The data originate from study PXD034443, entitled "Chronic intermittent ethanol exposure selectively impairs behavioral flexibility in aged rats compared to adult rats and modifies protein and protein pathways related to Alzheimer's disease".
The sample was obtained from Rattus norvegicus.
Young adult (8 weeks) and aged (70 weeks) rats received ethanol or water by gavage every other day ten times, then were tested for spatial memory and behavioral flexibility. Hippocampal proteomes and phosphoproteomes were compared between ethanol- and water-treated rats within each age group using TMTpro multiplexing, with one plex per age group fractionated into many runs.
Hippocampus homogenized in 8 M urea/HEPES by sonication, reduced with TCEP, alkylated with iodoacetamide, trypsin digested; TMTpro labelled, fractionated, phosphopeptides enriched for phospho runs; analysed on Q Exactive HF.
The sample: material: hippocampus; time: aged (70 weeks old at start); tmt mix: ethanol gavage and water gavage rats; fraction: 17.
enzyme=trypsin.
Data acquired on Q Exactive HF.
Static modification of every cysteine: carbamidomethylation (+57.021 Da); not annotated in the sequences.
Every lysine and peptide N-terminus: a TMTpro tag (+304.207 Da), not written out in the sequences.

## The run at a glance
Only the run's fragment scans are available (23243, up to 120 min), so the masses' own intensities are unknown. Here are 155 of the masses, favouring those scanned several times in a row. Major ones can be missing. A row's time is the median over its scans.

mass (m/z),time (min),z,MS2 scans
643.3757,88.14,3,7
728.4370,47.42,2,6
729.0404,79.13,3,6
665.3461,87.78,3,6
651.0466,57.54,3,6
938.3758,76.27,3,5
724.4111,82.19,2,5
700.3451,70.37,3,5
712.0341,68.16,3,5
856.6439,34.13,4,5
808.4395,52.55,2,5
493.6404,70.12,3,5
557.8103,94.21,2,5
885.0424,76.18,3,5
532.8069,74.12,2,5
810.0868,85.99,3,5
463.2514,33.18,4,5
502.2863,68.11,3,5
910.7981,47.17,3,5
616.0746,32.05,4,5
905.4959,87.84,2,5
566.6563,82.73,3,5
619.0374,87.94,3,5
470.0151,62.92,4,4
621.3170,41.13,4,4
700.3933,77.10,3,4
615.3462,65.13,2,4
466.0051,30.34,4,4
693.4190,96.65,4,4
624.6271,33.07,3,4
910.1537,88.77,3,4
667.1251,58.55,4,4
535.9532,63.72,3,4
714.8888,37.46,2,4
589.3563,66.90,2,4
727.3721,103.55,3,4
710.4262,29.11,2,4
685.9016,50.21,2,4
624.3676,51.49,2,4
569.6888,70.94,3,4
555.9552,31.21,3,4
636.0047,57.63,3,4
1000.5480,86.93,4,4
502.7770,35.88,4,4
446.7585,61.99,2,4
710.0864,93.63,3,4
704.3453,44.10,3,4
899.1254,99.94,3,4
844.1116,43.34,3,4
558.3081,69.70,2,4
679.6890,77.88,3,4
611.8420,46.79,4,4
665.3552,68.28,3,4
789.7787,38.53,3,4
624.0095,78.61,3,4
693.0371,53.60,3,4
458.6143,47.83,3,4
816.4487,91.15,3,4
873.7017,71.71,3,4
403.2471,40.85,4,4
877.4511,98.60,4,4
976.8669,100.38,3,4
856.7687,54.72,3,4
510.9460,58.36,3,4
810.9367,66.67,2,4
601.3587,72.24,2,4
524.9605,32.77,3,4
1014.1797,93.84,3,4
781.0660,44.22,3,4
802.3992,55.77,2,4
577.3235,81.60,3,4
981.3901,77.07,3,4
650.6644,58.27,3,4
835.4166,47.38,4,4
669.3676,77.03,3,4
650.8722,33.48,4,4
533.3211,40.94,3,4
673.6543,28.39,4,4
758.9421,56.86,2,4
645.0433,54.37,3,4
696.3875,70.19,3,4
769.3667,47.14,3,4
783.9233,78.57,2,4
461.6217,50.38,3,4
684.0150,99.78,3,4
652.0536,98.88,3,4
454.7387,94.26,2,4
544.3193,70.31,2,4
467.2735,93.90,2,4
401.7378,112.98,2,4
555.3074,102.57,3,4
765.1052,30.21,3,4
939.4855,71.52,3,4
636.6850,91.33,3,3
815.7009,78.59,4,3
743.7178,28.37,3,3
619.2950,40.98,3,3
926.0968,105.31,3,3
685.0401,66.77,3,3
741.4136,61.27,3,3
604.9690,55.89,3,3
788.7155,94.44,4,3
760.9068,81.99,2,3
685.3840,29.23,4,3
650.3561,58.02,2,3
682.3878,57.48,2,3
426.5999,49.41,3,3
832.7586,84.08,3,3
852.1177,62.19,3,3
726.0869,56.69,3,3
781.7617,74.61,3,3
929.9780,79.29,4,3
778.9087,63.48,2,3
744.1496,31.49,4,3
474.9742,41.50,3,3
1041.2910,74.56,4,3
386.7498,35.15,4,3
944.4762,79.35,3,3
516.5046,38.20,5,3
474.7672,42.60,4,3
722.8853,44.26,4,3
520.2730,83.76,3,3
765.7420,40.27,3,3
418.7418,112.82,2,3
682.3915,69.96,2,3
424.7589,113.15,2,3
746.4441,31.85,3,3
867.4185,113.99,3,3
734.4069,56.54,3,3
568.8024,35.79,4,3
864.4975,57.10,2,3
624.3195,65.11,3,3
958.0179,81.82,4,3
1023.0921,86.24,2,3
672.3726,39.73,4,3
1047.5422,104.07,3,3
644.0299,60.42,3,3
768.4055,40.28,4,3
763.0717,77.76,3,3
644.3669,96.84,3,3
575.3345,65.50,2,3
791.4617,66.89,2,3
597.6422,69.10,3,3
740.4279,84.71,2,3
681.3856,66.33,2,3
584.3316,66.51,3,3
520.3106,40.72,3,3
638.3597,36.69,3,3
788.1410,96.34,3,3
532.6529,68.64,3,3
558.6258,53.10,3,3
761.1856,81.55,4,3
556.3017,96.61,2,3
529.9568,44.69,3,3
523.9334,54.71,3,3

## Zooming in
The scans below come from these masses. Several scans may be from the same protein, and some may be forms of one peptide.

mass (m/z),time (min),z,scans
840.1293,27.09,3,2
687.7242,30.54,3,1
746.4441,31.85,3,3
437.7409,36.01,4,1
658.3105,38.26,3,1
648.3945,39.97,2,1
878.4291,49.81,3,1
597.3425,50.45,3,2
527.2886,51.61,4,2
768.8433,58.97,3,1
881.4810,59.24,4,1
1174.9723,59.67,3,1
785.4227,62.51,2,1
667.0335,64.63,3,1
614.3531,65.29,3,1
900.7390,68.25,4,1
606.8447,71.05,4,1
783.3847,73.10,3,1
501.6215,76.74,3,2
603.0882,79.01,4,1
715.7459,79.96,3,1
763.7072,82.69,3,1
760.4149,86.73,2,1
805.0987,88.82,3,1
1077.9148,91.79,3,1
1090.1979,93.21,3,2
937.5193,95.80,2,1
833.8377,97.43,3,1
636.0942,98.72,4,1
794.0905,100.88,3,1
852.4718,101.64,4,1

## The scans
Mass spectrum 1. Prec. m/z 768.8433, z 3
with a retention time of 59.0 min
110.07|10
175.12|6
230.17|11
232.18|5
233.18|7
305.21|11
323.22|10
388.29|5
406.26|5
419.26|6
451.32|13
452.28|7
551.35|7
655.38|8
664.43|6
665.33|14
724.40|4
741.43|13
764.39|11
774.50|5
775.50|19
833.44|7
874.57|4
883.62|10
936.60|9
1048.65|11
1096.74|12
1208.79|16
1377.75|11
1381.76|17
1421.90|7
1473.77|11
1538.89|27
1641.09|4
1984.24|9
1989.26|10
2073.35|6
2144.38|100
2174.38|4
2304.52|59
Peaks accounted for:
mz,ion
451.32,y1+
883.62,y2+
1208.79,y5+
1641.09,y6+
452.28,b1+
551.35,b2+
664.43,b3+
1096.74,b4+
1421.90,b7+
2304.52,prec+
305.21,cleaved tag
First choice: FVIKPIDKK (prob. 99%)

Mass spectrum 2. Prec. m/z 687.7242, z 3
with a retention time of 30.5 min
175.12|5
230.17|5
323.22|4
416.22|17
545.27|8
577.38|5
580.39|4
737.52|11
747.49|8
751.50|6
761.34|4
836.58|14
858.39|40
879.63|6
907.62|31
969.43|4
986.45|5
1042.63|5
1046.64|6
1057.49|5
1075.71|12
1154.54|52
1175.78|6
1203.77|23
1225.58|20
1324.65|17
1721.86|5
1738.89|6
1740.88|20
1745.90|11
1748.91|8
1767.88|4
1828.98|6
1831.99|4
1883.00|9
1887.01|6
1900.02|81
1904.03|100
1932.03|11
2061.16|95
Peaks accounted for:
mz,ion
175.12,y1+
416.22,y4+
545.27,y5+
761.34,y7+
858.39,y8+
986.45,y9+
1057.49,y10+
1154.54,y11+
1225.58,y12+
1324.65,y13+
737.52,b1+
836.58,b2+
907.62,b3+
1075.71,b5+
1203.77,b6+
969.43,y9-NH3+
879.63,a3+
1175.78,a6+
2061.16,prec+
First choice: KVAPAQPSEEGPSR (prob. 99%)

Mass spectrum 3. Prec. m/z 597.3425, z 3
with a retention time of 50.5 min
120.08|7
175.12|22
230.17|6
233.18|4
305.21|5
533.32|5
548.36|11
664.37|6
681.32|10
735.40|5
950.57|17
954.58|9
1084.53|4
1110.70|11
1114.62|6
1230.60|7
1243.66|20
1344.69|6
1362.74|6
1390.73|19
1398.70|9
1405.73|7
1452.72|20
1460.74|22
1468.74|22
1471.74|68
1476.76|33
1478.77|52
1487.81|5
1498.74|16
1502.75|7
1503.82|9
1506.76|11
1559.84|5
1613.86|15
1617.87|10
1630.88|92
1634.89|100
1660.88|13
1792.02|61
Peaks accounted for:
mz,ion
175.12,y1+
548.36,y4+
681.32,b3+
120.08,imm. F
305.21,cleaved tag
First choice: TCDKEFIIR (prob. 90%)

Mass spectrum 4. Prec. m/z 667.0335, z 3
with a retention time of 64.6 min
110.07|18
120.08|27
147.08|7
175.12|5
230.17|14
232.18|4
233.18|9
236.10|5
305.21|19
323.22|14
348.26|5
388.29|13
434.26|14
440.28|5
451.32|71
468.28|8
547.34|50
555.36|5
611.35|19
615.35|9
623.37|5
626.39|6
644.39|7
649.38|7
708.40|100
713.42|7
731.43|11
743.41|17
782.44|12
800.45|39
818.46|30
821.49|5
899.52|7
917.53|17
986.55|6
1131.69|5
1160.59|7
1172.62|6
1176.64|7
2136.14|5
Peaks accounted for:
mz,ion
451.32,y1+
611.35,y2+
708.40,y3+
821.49,y4+
434.26,b1+
547.34,b2+
644.39,b3+
731.43,b4+
818.46,b5+
917.53,b6+
713.42,b4-H2O+
800.45,b5-H2O+
899.52,b6-H2O+
1160.59,b8-H2O+
305.21,cleaved tag
First choice: EIPSSVCTLPCK (prob. 99%)

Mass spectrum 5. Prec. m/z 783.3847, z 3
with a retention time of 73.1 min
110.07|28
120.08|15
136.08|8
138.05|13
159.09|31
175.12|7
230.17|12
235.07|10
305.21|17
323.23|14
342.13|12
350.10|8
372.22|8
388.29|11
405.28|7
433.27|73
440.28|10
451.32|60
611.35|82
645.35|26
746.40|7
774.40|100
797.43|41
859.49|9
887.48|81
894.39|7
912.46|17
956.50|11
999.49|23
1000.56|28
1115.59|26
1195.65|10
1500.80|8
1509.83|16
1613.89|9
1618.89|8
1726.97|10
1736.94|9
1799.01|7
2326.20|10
Peaks accounted for:
mz,ion
451.32,y1+
611.35,y2+
797.43,y3+
912.46,y4+
999.49,y5+
433.27,b1+
645.35,b3+
774.40,b4+
887.48,b5+
1000.56,b6+
1115.59,b7+
405.28,a1+
746.40,a4+
859.49,a5+
235.07,internal SM[+15.9949]
342.13,internal PDE
350.10,internal DSM[+15.9949]
159.09,imm. W
305.21,cleaved tag
First choice: QPDELLDSM[+15.9949]SDWCK (prob. 99%)

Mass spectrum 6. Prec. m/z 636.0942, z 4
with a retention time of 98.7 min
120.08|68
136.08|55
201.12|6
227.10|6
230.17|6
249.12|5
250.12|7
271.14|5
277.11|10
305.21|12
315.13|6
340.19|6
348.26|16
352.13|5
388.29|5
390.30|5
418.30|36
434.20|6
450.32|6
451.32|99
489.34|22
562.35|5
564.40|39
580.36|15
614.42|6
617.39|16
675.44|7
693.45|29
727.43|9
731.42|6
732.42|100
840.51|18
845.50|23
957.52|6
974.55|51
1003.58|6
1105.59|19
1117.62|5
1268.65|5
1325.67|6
Peaks accounted for:
mz,ion
451.32,y1+
564.40,y2+
693.45,y3+
840.51,y4+
1003.58,y5+
1117.62,y6+
418.30,b1+
489.34,b2+
617.39,b3+
732.42,b4+
845.50,b5+
974.55,b6+
1105.59,b7+
1268.65,b8+
1325.67,b9+
675.44,y3-H2O+
957.52,b6-NH3+
390.30,a1+
271.14,internal GVN
315.13,internal AQD
352.13,internal MYG
434.20,internal YGVN
120.08,imm. F
136.08,imm. Y
305.21,cleaved tag
First choice: IAQDLEMYGVNYFEIK (prob. 99%)

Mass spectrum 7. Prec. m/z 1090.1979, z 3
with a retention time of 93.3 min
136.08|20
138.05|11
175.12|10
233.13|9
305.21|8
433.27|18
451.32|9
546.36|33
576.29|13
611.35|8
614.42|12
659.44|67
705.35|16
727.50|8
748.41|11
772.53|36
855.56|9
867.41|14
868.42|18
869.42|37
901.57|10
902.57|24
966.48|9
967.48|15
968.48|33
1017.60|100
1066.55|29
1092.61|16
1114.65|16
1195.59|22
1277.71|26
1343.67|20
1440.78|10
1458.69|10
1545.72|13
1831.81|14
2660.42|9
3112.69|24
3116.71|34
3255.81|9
Peaks accounted for:
mz,ion
175.12,y1+
576.29,y4+
867.41,y6+
966.48,y7+
433.27,b1+
546.36,b2+
659.44,b3+
772.53,b4+
901.57,b5+
136.08,imm. Y
305.21,cleaved tag
First choice: QLIIEDPYYGNDSDFEVVYQQCLR (prob. 90%)

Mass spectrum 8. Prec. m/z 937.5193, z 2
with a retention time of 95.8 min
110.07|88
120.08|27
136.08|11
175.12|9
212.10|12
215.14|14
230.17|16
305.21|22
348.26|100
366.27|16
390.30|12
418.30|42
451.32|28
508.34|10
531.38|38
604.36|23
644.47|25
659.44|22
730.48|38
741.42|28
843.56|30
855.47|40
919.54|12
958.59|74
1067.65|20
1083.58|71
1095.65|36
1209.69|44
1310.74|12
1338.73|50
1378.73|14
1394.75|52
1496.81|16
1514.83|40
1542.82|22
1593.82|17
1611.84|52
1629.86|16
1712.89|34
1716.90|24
Peaks accounted for:
mz,ion
418.30,b1+
531.38,b2+
659.44,b3+
730.48,b4+
843.56,b5+
958.59,b6+
1095.65,b7+
1209.69,b8+
1338.73,b9+
1542.82,b11+
1629.86,b12+
1378.73,b10-NH3+
1611.84,b12-H2O+
390.30,a1+
1067.65,a7+
1310.74,a9+
1514.83,a11+
110.07,imm. H
120.08,imm. F
305.21,cleaved tag
First choice: LIQAIDHNEGFSLI (prob. 99%)

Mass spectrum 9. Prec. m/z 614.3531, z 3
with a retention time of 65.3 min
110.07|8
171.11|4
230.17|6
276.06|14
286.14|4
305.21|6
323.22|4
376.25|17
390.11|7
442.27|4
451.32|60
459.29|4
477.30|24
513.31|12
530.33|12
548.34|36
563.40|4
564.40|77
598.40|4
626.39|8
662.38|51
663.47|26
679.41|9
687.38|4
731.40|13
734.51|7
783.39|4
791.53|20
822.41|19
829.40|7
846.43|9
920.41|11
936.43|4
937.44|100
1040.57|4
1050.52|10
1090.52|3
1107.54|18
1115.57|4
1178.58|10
Peaks accounted for:
mz,ion
451.32,y1+
564.40,y2+
663.47,y3+
734.51,y4+
791.53,y5+
376.25,b1+
477.30,b2+
548.34,b3+
662.38,b4+
822.41,b5+
937.44,b6+
1050.52,b7+
1107.54,b8+
1178.58,b9+
459.29,b2-H2O+
530.33,b3-H2O+
920.41,b6-NH3+
1090.52,b8-NH3+
171.11,internal LG
276.06,internal CD
286.14,internal DLG
390.11,internal NCD
305.21,cleaved tag
First choice: ATANCDLGAVLK (prob. 99%)

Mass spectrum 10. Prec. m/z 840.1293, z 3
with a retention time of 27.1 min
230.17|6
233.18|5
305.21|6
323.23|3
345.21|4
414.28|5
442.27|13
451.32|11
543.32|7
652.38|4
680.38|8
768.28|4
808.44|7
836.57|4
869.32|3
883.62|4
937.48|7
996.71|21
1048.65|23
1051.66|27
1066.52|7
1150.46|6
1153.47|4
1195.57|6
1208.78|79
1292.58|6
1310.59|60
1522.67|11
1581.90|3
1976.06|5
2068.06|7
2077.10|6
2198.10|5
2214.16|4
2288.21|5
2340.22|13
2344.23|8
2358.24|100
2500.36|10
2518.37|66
Peaks accounted for:
mz,ion
451.32,y1+
883.62,y2+
996.71,y3+
1208.78,y5+
1581.90,y8+
1976.06,y11+
2077.10,y12+
442.27,b1+
543.32,b2+
680.38,b3+
808.44,b4+
937.48,b5+
1066.52,b6+
1195.57,b7+
1310.59,b8+
1522.67,b10+
2068.06,b12+
1292.58,b8-H2O+
414.28,a1+
652.38,a3+
2518.37,prec+
305.21,cleaved tag
First choice: HTHQEEEDPDIKK (prob. 99%)

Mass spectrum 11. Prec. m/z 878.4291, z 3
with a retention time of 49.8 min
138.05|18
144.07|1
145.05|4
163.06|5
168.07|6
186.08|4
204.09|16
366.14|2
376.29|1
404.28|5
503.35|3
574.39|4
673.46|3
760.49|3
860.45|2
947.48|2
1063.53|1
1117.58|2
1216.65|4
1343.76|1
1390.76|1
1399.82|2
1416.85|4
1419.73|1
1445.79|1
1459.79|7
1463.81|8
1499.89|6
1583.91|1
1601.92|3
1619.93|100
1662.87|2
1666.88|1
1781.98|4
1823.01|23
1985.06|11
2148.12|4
Peaks accounted for:
mz,ion
404.28,b1+
503.35,b2+
574.39,b3+
673.46,b4+
760.49,b5+
376.29,a1+
138.05,HexNAc fragment
144.07,HexNAc fragment
168.07,HexNAc-2H2O
186.08,HexNAc-H2O
204.09,HexNAc
366.14,HexHexNAc
1416.85,Y0+
1619.93,Y1+
1823.01,Y2+
1985.06,Y3+
First choice: VVAVSPAN[+1216.4229]ISR (prob. 90%)

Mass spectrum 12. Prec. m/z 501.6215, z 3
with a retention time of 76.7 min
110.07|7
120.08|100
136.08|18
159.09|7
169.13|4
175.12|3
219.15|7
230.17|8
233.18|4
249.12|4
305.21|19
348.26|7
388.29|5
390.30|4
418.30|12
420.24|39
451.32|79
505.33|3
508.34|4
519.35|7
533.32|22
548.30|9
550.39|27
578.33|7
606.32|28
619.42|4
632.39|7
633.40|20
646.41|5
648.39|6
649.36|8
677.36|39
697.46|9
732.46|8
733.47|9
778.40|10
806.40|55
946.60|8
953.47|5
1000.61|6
Peaks accounted for:
mz,ion
451.32,y1+
550.39,y2+
697.46,y3+
420.24,b1+
606.32,b2+
677.36,b3+
806.40,b4+
953.47,b5+
578.33,a2+
649.36,a3+
778.40,a4+
120.08,imm. F
159.09,imm. W
305.21,cleaved tag
First choice: DWAEFVK (prob. 99%)

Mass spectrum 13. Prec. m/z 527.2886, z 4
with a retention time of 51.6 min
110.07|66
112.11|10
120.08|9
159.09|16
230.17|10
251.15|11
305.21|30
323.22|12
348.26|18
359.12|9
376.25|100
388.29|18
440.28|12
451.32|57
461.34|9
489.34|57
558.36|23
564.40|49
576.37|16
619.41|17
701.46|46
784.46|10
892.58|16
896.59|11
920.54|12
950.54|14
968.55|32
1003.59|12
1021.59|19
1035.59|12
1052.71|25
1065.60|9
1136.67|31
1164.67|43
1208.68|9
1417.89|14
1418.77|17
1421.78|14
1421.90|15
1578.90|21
Peaks accounted for:
mz,ion
451.32,y1+
564.40,y2+
701.46,y3+
376.25,b1+
489.34,b2+
576.37,b3+
558.36,b3-H2O+
348.26,a1+
461.34,a2+
251.15,internal IH
359.12,internal QDD
110.07,imm. H
305.21,cleaved tag
First choice: ALSQDDQDDIHLK (prob. 99%)

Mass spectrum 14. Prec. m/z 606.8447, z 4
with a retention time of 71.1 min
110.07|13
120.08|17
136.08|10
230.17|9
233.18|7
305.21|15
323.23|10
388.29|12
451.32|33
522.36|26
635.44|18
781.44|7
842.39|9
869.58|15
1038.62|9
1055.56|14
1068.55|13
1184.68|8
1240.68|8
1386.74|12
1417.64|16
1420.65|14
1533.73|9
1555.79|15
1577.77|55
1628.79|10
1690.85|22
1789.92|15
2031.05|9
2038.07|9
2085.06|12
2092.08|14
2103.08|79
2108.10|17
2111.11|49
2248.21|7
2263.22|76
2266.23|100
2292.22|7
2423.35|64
Peaks accounted for:
mz,ion
451.32,y1+
522.36,y2+
635.44,y3+
1184.68,y8+
1386.74,y10+
1038.62,b3+
1240.68,b5+
1577.77,b8+
1690.85,b9+
1789.92,b10+
305.21,cleaved tag
First choice: WKDSDEADLVLAK + a sodium ion in place of a proton (+21.982 Da) (site open) (prob. 90%)

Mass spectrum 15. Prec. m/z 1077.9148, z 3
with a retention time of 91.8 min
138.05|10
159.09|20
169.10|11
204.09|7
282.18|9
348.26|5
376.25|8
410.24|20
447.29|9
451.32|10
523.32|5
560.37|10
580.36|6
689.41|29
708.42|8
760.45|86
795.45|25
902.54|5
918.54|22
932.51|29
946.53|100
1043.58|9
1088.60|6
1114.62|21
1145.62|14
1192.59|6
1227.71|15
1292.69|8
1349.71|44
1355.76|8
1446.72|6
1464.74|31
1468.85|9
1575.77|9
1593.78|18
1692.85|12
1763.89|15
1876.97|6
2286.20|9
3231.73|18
Peaks accounted for:
mz,ion
451.32,y1+
580.36,y2+
708.42,y3+
795.45,y4+
932.51,y5+
1088.60,y7+
1145.62,y8+
1292.69,y9+
1349.71,y10+
1464.74,y11+
1593.78,y12+
1692.85,y13+
1763.89,y14+
1876.97,y15+
2286.20,y19+
376.25,b1+
447.29,b2+
560.37,b3+
689.41,b4+
760.45,b5+
946.53,b6+
1043.58,b7+
1114.62,b8+
1227.71,b9+
1355.76,b10+
1468.85,b11+
1446.72,y11-H2O+
1575.77,y12-H2O+
348.26,a1+
918.54,a6+
3231.73,prec+
169.10,internal PA
282.18,internal PAL
410.24,internal PALQ
523.32,internal PALQI
159.09,imm. W
First choice: AALEAWPALQIAVEN[+0.9840]GFGGVHSQEK (prob. 99%)

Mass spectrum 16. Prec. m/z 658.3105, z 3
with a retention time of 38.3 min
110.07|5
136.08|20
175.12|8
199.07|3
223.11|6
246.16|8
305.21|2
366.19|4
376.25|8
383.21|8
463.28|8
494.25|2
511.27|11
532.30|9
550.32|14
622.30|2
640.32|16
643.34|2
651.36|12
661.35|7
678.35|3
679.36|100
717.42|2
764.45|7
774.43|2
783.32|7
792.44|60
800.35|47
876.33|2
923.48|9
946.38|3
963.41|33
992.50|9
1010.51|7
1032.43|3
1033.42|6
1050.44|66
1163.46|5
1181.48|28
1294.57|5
Peaks accounted for:
mz,ion
175.12,y1+
246.16,y2+
383.21,y3+
511.27,y4+
640.32,y5+
800.35,y6+
963.41,y7+
1050.44,y8+
1181.48,y9+
1294.57,y10+
376.25,b1+
463.28,b2+
550.32,b3+
679.36,b4+
792.44,b5+
923.48,b6+
1010.51,b7+
366.19,y3-NH3+
494.25,y4-NH3+
622.30,y5-H2O+
783.32,y6-NH3+
946.38,y7-NH3+
1032.43,y8-H2O+
1033.42,y8-NH3+
1163.46,y9-H2O+
532.30,b3-H2O+
661.35,b4-H2O+
774.43,b5-H2O+
992.50,b7-H2O+
651.36,a4+
764.45,a5+
110.07,imm. H
136.08,imm. Y
305.21,cleaved tag
First choice: ASSELMSYCEQHAR (prob. 99%)

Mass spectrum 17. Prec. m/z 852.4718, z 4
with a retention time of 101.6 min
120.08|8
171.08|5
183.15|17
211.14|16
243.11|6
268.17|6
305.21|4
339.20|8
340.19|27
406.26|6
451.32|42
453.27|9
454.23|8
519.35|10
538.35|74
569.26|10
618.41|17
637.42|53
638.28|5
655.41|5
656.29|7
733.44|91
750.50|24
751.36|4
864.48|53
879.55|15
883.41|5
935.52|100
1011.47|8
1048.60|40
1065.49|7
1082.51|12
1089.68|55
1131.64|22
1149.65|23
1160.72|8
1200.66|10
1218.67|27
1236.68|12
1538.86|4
Peaks accounted for:
mz,ion
451.32,y1+
538.35,y2+
637.42,y3+
750.50,y4+
879.55,y5+
1089.68,y7+
1160.72,y8+
406.26,b1+
519.35,b2+
618.41,b3+
733.44,b4+
864.48,b5+
935.52,b6+
1048.60,b7+
1149.65,b8+
1236.68,b9+
1131.64,b8-H2O+
1218.67,b9-H2O+
183.15,internal PL-CO
211.14,internal PL
243.11,internal NQ
339.20,internal PLQ
340.19,internal PLE
453.27,internal PLEI
454.23,internal PLQD
569.26,internal PLQDD
656.29,internal PLQDDS
305.21,cleaved tag
First choice: TLVDMALTSPLQDDSINQAPLEIVSK (prob. 99%)

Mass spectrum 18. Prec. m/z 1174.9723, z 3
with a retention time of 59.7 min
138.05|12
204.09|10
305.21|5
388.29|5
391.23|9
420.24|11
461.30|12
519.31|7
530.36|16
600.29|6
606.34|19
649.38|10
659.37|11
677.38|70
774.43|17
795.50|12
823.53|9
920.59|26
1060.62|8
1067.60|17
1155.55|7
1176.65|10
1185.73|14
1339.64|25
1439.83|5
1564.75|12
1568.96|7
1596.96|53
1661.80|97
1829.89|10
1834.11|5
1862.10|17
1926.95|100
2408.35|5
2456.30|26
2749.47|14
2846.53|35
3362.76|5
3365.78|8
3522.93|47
Peaks accounted for:
mz,ion
600.29,y5+
1155.55,y10+
1339.64,y12+
1564.75,y14+
1661.80,y15+
1829.89,y17+
1926.95,y18+
2456.30,y20+
2749.47,y23+
2846.53,y24+
420.24,b1+
519.31,b2+
606.34,b3+
677.38,b4+
774.43,b5+
1067.60,b8+
1596.96,b10+
1862.10,b13+
659.37,b4-H2O+
649.38,a4+
1568.96,a10+
1834.11,a13+
391.23,internal PPPV
530.36,internal PK
795.50,internal PKPPA
823.53,internal PPVPK
920.59,internal PPPVPK
305.21,cleaved tag
First choice: DVSAPPPVPKPPAPPQPSPQTQTPCPAR (prob. 90%)

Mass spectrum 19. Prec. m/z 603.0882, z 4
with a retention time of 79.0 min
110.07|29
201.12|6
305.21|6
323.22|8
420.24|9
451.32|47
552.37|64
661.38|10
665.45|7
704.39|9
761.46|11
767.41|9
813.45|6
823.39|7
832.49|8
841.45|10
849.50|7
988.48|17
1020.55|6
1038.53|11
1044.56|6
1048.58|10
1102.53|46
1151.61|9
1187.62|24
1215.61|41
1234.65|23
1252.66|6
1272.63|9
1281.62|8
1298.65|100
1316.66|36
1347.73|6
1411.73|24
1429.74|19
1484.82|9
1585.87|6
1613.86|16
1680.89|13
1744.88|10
Peaks accounted for:
mz,ion
451.32,y1+
552.37,y2+
665.45,y3+
420.24,b1+
704.39,b5+
841.45,b6+
988.48,b7+
1102.53,b8+
1215.61,b9+
1316.66,b10+
1429.74,b11+
1744.88,b14+
849.50,y5-H2O+
1038.53,b8-CH4SO+
1151.61,b9-CH4SO+
1252.66,b10-CH4SO+
1298.65,b10-H2O+
1411.73,b11-H2O+
1680.89,b14-CH4SO+
813.45,a6+
1187.62,a9+
201.12,internal LS
110.07,imm. H
305.21,cleaved tag
First choice: N[+0.9840]GGLGHM[+15.9949]NITLLSDLTK (prob. 98%)

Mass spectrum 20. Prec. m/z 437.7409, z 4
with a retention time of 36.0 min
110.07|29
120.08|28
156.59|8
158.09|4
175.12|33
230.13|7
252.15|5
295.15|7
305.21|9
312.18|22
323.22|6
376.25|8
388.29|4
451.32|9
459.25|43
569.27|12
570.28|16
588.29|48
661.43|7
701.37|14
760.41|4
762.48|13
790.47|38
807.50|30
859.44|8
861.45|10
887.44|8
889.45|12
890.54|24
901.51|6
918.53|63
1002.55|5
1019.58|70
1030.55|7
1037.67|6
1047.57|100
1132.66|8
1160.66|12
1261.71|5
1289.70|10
Peaks accounted for: none made
First choice: unidentified

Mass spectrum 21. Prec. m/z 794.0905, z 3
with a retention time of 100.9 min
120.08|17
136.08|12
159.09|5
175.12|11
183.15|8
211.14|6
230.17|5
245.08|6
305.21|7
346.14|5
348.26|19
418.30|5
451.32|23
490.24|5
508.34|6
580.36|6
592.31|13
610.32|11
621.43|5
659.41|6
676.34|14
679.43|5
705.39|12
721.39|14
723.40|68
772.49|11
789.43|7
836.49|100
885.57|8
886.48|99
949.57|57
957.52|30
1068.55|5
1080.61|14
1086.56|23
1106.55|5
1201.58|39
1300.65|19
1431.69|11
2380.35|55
Peaks accounted for:
mz,ion
175.12,y1+
490.24,y3+
676.34,y5+
789.43,y6+
886.48,y7+
957.52,y8+
1086.56,y9+
1201.58,y10+
1300.65,y11+
1431.69,y12+
610.32,b3+
723.40,b4+
836.49,b5+
949.57,b6+
1080.61,b7+
1068.55,y9-H2O+
592.31,b3-H2O+
659.41,b4-CH4SO+
705.39,b4-H2O+
772.49,b5-CH4SO+
885.57,b6-CH4SO+
183.15,internal PL-CO
211.14,internal PL
245.08,internal DE
346.14,internal MVD
159.09,imm. W
305.21,cleaved tag
First choice: M[+15.9949]GTLLLMVDEAPLSVEWR (prob. 99%)

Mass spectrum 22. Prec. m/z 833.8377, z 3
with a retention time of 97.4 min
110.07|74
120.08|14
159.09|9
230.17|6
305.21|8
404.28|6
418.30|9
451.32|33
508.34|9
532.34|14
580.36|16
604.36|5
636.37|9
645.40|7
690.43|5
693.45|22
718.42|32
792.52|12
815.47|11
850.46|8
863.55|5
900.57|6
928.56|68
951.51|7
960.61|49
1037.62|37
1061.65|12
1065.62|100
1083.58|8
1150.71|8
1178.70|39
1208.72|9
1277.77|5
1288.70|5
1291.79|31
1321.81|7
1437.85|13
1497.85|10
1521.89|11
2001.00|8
Peaks accounted for:
mz,ion
451.32,y1+
580.36,y2+
693.45,y3+
792.52,y4+
863.55,y5+
960.61,y6+
1061.65,y7+
1208.72,y8+
1321.81,y9+
404.28,b1+
532.34,b2+
718.42,b3+
815.47,b4+
928.56,b5+
1065.62,b6+
1178.70,b7+
1291.79,b8+
1521.89,b10-H2O+
690.43,a3+
900.57,a5+
1037.62,a6+
1150.71,a7+
110.07,imm. H
120.08,imm. F
159.09,imm. W
305.21,cleaved tag
First choice: VQWPLHILFTPAVLEK (prob. 99%)

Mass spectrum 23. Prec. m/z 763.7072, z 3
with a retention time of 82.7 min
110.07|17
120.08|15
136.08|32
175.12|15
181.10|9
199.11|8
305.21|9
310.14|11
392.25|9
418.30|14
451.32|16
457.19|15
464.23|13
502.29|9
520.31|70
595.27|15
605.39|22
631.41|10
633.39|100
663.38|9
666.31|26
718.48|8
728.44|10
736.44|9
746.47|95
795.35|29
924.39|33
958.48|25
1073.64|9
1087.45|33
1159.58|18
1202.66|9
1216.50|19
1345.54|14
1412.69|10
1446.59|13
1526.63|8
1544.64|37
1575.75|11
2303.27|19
Peaks accounted for:
mz,ion
175.12,y1+
464.23,y4+
595.27,y5+
666.31,y6+
795.35,y7+
924.39,y8+
1087.45,y9+
1216.50,y10+
1345.54,y11+
1446.59,y12+
392.25,b1+
520.31,b2+
633.39,b3+
746.47,b4+
1202.66,b8+
502.29,b2-H2O+
605.39,a3+
718.48,a4+
181.10,internal PT-H2O
199.11,internal PT
457.19,internal PTEE
136.08,imm. Y
305.21,cleaved tag
First choice: SQILPTEEYEEAMSAMR (prob. 99%)

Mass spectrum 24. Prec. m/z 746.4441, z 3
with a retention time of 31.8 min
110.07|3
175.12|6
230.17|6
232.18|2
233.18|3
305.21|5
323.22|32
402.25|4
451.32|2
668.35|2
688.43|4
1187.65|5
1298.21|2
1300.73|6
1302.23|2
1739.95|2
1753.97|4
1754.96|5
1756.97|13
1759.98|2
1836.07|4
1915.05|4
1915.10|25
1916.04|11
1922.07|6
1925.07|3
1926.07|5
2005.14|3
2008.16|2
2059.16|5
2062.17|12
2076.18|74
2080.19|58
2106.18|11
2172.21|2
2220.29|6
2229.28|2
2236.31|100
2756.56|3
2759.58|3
Peaks accounted for: none made
First choice: unidentified

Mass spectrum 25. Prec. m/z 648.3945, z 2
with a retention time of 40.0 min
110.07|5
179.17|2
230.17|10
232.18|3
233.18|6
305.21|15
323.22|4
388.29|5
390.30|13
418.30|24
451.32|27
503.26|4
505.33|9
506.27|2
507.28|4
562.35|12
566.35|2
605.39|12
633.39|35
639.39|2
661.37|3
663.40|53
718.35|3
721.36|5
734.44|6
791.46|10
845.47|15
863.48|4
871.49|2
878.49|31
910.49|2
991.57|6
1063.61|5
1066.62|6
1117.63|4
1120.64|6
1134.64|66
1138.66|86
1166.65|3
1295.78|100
Peaks accounted for:
mz,ion
451.32,y1+
566.35,y2+
663.40,y3+
734.44,y4+
791.46,y5+
878.49,y6+
418.30,b1+
505.33,b2+
562.35,b3+
633.39,b4+
845.47,b6+
390.30,a1+
605.39,a4+
639.39,prec-H2O++
1295.78,prec+
305.21,cleaved tag
First choice: ISGAPDK (prob. 99%)

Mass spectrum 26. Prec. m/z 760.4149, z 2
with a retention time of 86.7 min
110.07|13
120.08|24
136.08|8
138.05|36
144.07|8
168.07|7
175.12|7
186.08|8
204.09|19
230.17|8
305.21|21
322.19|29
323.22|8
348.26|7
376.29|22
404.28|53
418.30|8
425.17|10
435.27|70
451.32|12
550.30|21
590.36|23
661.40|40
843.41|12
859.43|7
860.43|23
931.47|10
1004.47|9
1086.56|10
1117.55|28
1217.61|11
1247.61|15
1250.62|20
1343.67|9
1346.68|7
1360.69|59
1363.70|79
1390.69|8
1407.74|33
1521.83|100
Peaks accounted for:
mz,ion
435.27,y3+
550.30,y4+
859.43,y7+
404.28,b1+
590.36,b2+
661.40,b3+
376.29,a1+
425.17,internal PPDD
120.08,imm. F
305.21,cleaved tag
First choice: VWAPPDDFRI (prob. 99%)

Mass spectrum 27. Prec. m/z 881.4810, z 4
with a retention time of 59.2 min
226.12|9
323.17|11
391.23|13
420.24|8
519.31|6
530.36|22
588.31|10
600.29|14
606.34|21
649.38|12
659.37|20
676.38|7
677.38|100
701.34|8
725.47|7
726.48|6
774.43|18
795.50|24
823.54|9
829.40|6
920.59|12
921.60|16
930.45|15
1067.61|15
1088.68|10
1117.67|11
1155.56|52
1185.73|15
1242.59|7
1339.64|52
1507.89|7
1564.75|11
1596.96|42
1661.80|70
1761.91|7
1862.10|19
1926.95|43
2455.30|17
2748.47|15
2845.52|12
Same neutral mass as scan 18, in a different charge state and at about the same time. Shared peaks include scan 18's b10+, b13+, y5+, y10+, y12+, y14+, y15+ and y18+.
Peaks accounted for:
mz,ion
600.29,y5+
701.34,y6+
829.40,y7+
930.45,y8+
1155.56,y10+
1242.59,y11+
1339.64,y12+
1564.75,y14+
1661.80,y15+
1926.95,y18+
420.24,b1+
519.31,b2+
606.34,b3+
677.38,b4+
774.43,b5+
1067.61,b8+
1596.96,b10+
1862.10,b13+
659.37,b4-H2O+
649.38,a4+
226.12,internal PQ
323.17,internal PPQ
391.23,internal PPPV
530.36,internal PK
588.31,internal PPAPPQ
726.48,internal PVPK
795.50,internal PKPPA
823.54,internal PPVPK
920.59,internal PPPVPK
First choice: DVSAPPPVPKPPAPPQPSPQTQTPCPAR (prob. 99%)

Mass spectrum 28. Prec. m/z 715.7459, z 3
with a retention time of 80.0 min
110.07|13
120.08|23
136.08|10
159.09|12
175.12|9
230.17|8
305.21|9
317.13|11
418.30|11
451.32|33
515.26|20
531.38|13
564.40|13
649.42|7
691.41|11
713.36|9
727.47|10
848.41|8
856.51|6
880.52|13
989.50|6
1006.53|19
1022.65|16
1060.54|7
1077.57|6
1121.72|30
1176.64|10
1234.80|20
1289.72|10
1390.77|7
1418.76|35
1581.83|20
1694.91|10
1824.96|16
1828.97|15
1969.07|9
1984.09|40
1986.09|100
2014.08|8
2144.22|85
Peaks accounted for:
mz,ion
451.32,y1+
564.40,y2+
727.47,y3+
856.51,y4+
1006.53,b6+
1077.57,b7+
1176.64,b8+
1289.72,b9+
1418.76,b10+
1581.83,b11+
1694.91,b12+
989.50,b6-NH3+
1060.54,b7-NH3+
1390.77,a10+
136.08,imm. Y
305.21,cleaved tag
First choice: GMLREDAVLEYLK (prob. 99%)

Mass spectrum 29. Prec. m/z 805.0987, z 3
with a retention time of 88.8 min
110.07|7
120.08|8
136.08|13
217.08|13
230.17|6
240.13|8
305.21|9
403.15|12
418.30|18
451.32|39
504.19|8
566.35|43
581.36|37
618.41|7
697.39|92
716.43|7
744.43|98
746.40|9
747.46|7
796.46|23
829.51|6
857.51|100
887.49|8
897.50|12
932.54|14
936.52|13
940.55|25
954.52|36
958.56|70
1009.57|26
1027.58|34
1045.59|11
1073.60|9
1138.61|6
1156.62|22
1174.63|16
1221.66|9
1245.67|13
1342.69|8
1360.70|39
Peaks accounted for:
mz,ion
451.32,y1+
566.35,y2+
697.39,y3+
796.46,y4+
897.50,y5+
954.52,y6+
418.30,b1+
581.36,b2+
744.43,b3+
857.51,b4+
958.56,b5+
1045.59,b6+
1174.63,b7+
1245.67,b8+
1360.70,b9+
936.52,y6-H2O+
940.55,b5-H2O+
1027.58,b6-H2O+
1156.62,b7-H2O+
1342.69,b9-H2O+
716.43,a3+
829.51,a4+
217.08,internal SE
403.15,internal SEAD
136.08,imm. Y
305.21,cleaved tag
First choice: LYYLTSEADVGTVMDK (prob. 99%)

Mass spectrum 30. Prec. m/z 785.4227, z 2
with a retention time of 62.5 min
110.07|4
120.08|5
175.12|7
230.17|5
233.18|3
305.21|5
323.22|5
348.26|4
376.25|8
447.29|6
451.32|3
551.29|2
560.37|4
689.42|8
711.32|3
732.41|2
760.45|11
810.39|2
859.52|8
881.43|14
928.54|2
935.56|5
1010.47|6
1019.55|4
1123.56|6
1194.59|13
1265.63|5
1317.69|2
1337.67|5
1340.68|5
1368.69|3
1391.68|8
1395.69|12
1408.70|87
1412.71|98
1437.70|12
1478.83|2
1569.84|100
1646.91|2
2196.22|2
Peaks accounted for:
mz,ion
175.12,y1+
551.29,y4+
711.32,y5+
810.39,y6+
881.43,y7+
1010.47,y8+
1123.56,y9+
1194.59,y10+
376.25,b1+
447.29,b2+
560.37,b3+
689.42,b4+
760.45,b5+
859.52,b6+
1019.55,b7+
348.26,a1+
1569.84,prec+
120.08,imm. F
305.21,cleaved tag
First choice: AALEAVCFQTR (prob. 99%)

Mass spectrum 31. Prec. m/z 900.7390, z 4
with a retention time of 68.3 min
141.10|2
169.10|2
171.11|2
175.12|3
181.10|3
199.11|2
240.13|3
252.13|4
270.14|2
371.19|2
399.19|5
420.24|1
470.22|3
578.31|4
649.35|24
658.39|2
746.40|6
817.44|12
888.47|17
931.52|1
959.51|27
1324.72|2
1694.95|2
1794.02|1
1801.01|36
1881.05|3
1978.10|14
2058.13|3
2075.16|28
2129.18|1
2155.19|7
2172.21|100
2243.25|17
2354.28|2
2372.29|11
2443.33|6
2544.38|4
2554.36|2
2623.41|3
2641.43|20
Peaks accounted for:
mz,ion
175.12,y1+
2243.25,y19+
2372.29,y20+
2443.33,y21+
2544.38,b22+
420.24,y7-H2O++
2354.28,y20-H2O+
First choice: ASAAEPPGTAAEYLQELTRIVAAQQELLAQR (prob. 60%)

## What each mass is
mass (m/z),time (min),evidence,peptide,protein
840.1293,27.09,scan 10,HTHQEEEDPDIKK,Rasgrf2
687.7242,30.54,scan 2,KVAPAQPSEEGPSR,Eif4b
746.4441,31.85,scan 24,unlabelled,-
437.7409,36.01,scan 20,unlabelled,-
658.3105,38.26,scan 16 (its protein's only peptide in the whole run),ASSELMSYCEQHAR,Gng7 (rests on one peptide)
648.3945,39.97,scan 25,ISGAPDK,Mag
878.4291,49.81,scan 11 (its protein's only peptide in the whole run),VVAVSPAN[+1216.4229]ISR,Plxnb1 (rests on one peptide)
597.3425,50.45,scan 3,TCDKEFIIR,Rasgrf2
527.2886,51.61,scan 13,ALSQDDQDDIHLK,Rasgrf2
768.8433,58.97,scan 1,FVIKPIDKK,Msn (or a close relative)
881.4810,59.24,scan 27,DVSAPPPVPKPPAPPQPSPQTQTPCPAR,Pdhx
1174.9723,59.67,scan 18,DVSAPPPVPKPPAPPQPSPQTQTPCPAR,Pdhx
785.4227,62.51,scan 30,AALEAVCFQTR,Gk
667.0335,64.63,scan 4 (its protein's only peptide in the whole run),EIPSSVCTLPCK,Grm7 (rests on one peptide)
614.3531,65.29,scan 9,ATANCDLGAVLK,Pdhx
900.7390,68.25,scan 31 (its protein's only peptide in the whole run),ASAAEPPGTAAEYLQELTRIVAAQQELLAQR (uncertain),"Iqsec1, if the peptide is right (rests on one peptide)"
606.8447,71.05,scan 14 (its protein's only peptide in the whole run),"WKDSDEADLVLAK and a sodium ion in place of a proton (+21.982 Da), position not fixed by the fragments",Cbx3 (rests on one peptide)
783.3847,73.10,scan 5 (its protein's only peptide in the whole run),QPDELLDSM[+15.9949]SDWCK,Rexo2 (rests on one peptide)
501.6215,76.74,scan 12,DWAEFVK,Dnal1
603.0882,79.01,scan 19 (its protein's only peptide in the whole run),N[+0.9840]GGLGHM[+15.9949]NITLLSDLTK,Prdx3 (rests on one peptide)
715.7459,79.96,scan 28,GMLREDAVLEYLK,Msn
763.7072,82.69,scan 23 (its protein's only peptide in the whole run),SQILPTEEYEEAMSAMR,P4htm (rests on one peptide)
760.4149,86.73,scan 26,VWAPPDDFRI,Mrpl13
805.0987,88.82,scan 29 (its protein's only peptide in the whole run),LYYLTSEADVGTVMDK,Afg1l (rests on one peptide)
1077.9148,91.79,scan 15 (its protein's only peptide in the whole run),AALEAWPALQIAVEN[+0.9840]GFGGVHSQEK,Tsr2 (rests on one peptide)
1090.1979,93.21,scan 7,QLIIEDPYYGNDSDFEVVYQQCLR,Acp1
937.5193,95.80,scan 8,LIQAIDHNEGFSLI,Herc4
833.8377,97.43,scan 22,VQWPLHILFTPAVLEK,Tubgcp4
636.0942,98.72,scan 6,IAQDLEMYGVNYFEIK,a variant or close relative of Msn
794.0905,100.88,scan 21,M[+15.9949]GTLLLMVDEAPLSVEWR,Rabggta
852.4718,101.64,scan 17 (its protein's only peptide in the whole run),TLVDMALTSPLQDDSINQAPLEIVSK,Cmip (rests on one peptide)

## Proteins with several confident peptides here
- Scans 1, 6 and 28: 3 peptides of Moesin (Msn, O35763) or of its close relatives.
- Scans 3, 10 and 13: 3 peptides of Ras-specific guanine nucleotide-releasing factor 2 (Rasgrf2, Q99JE4). These scans cover residues 196-208, 856-864 and 923-935 of its 1190 residues.
- Scans 9, 18 and 27: 2 peptides of Ac1164 (Pdhx, Q7TQ85). These scans cover residues 34-61 and 290-301 of its 539 residues.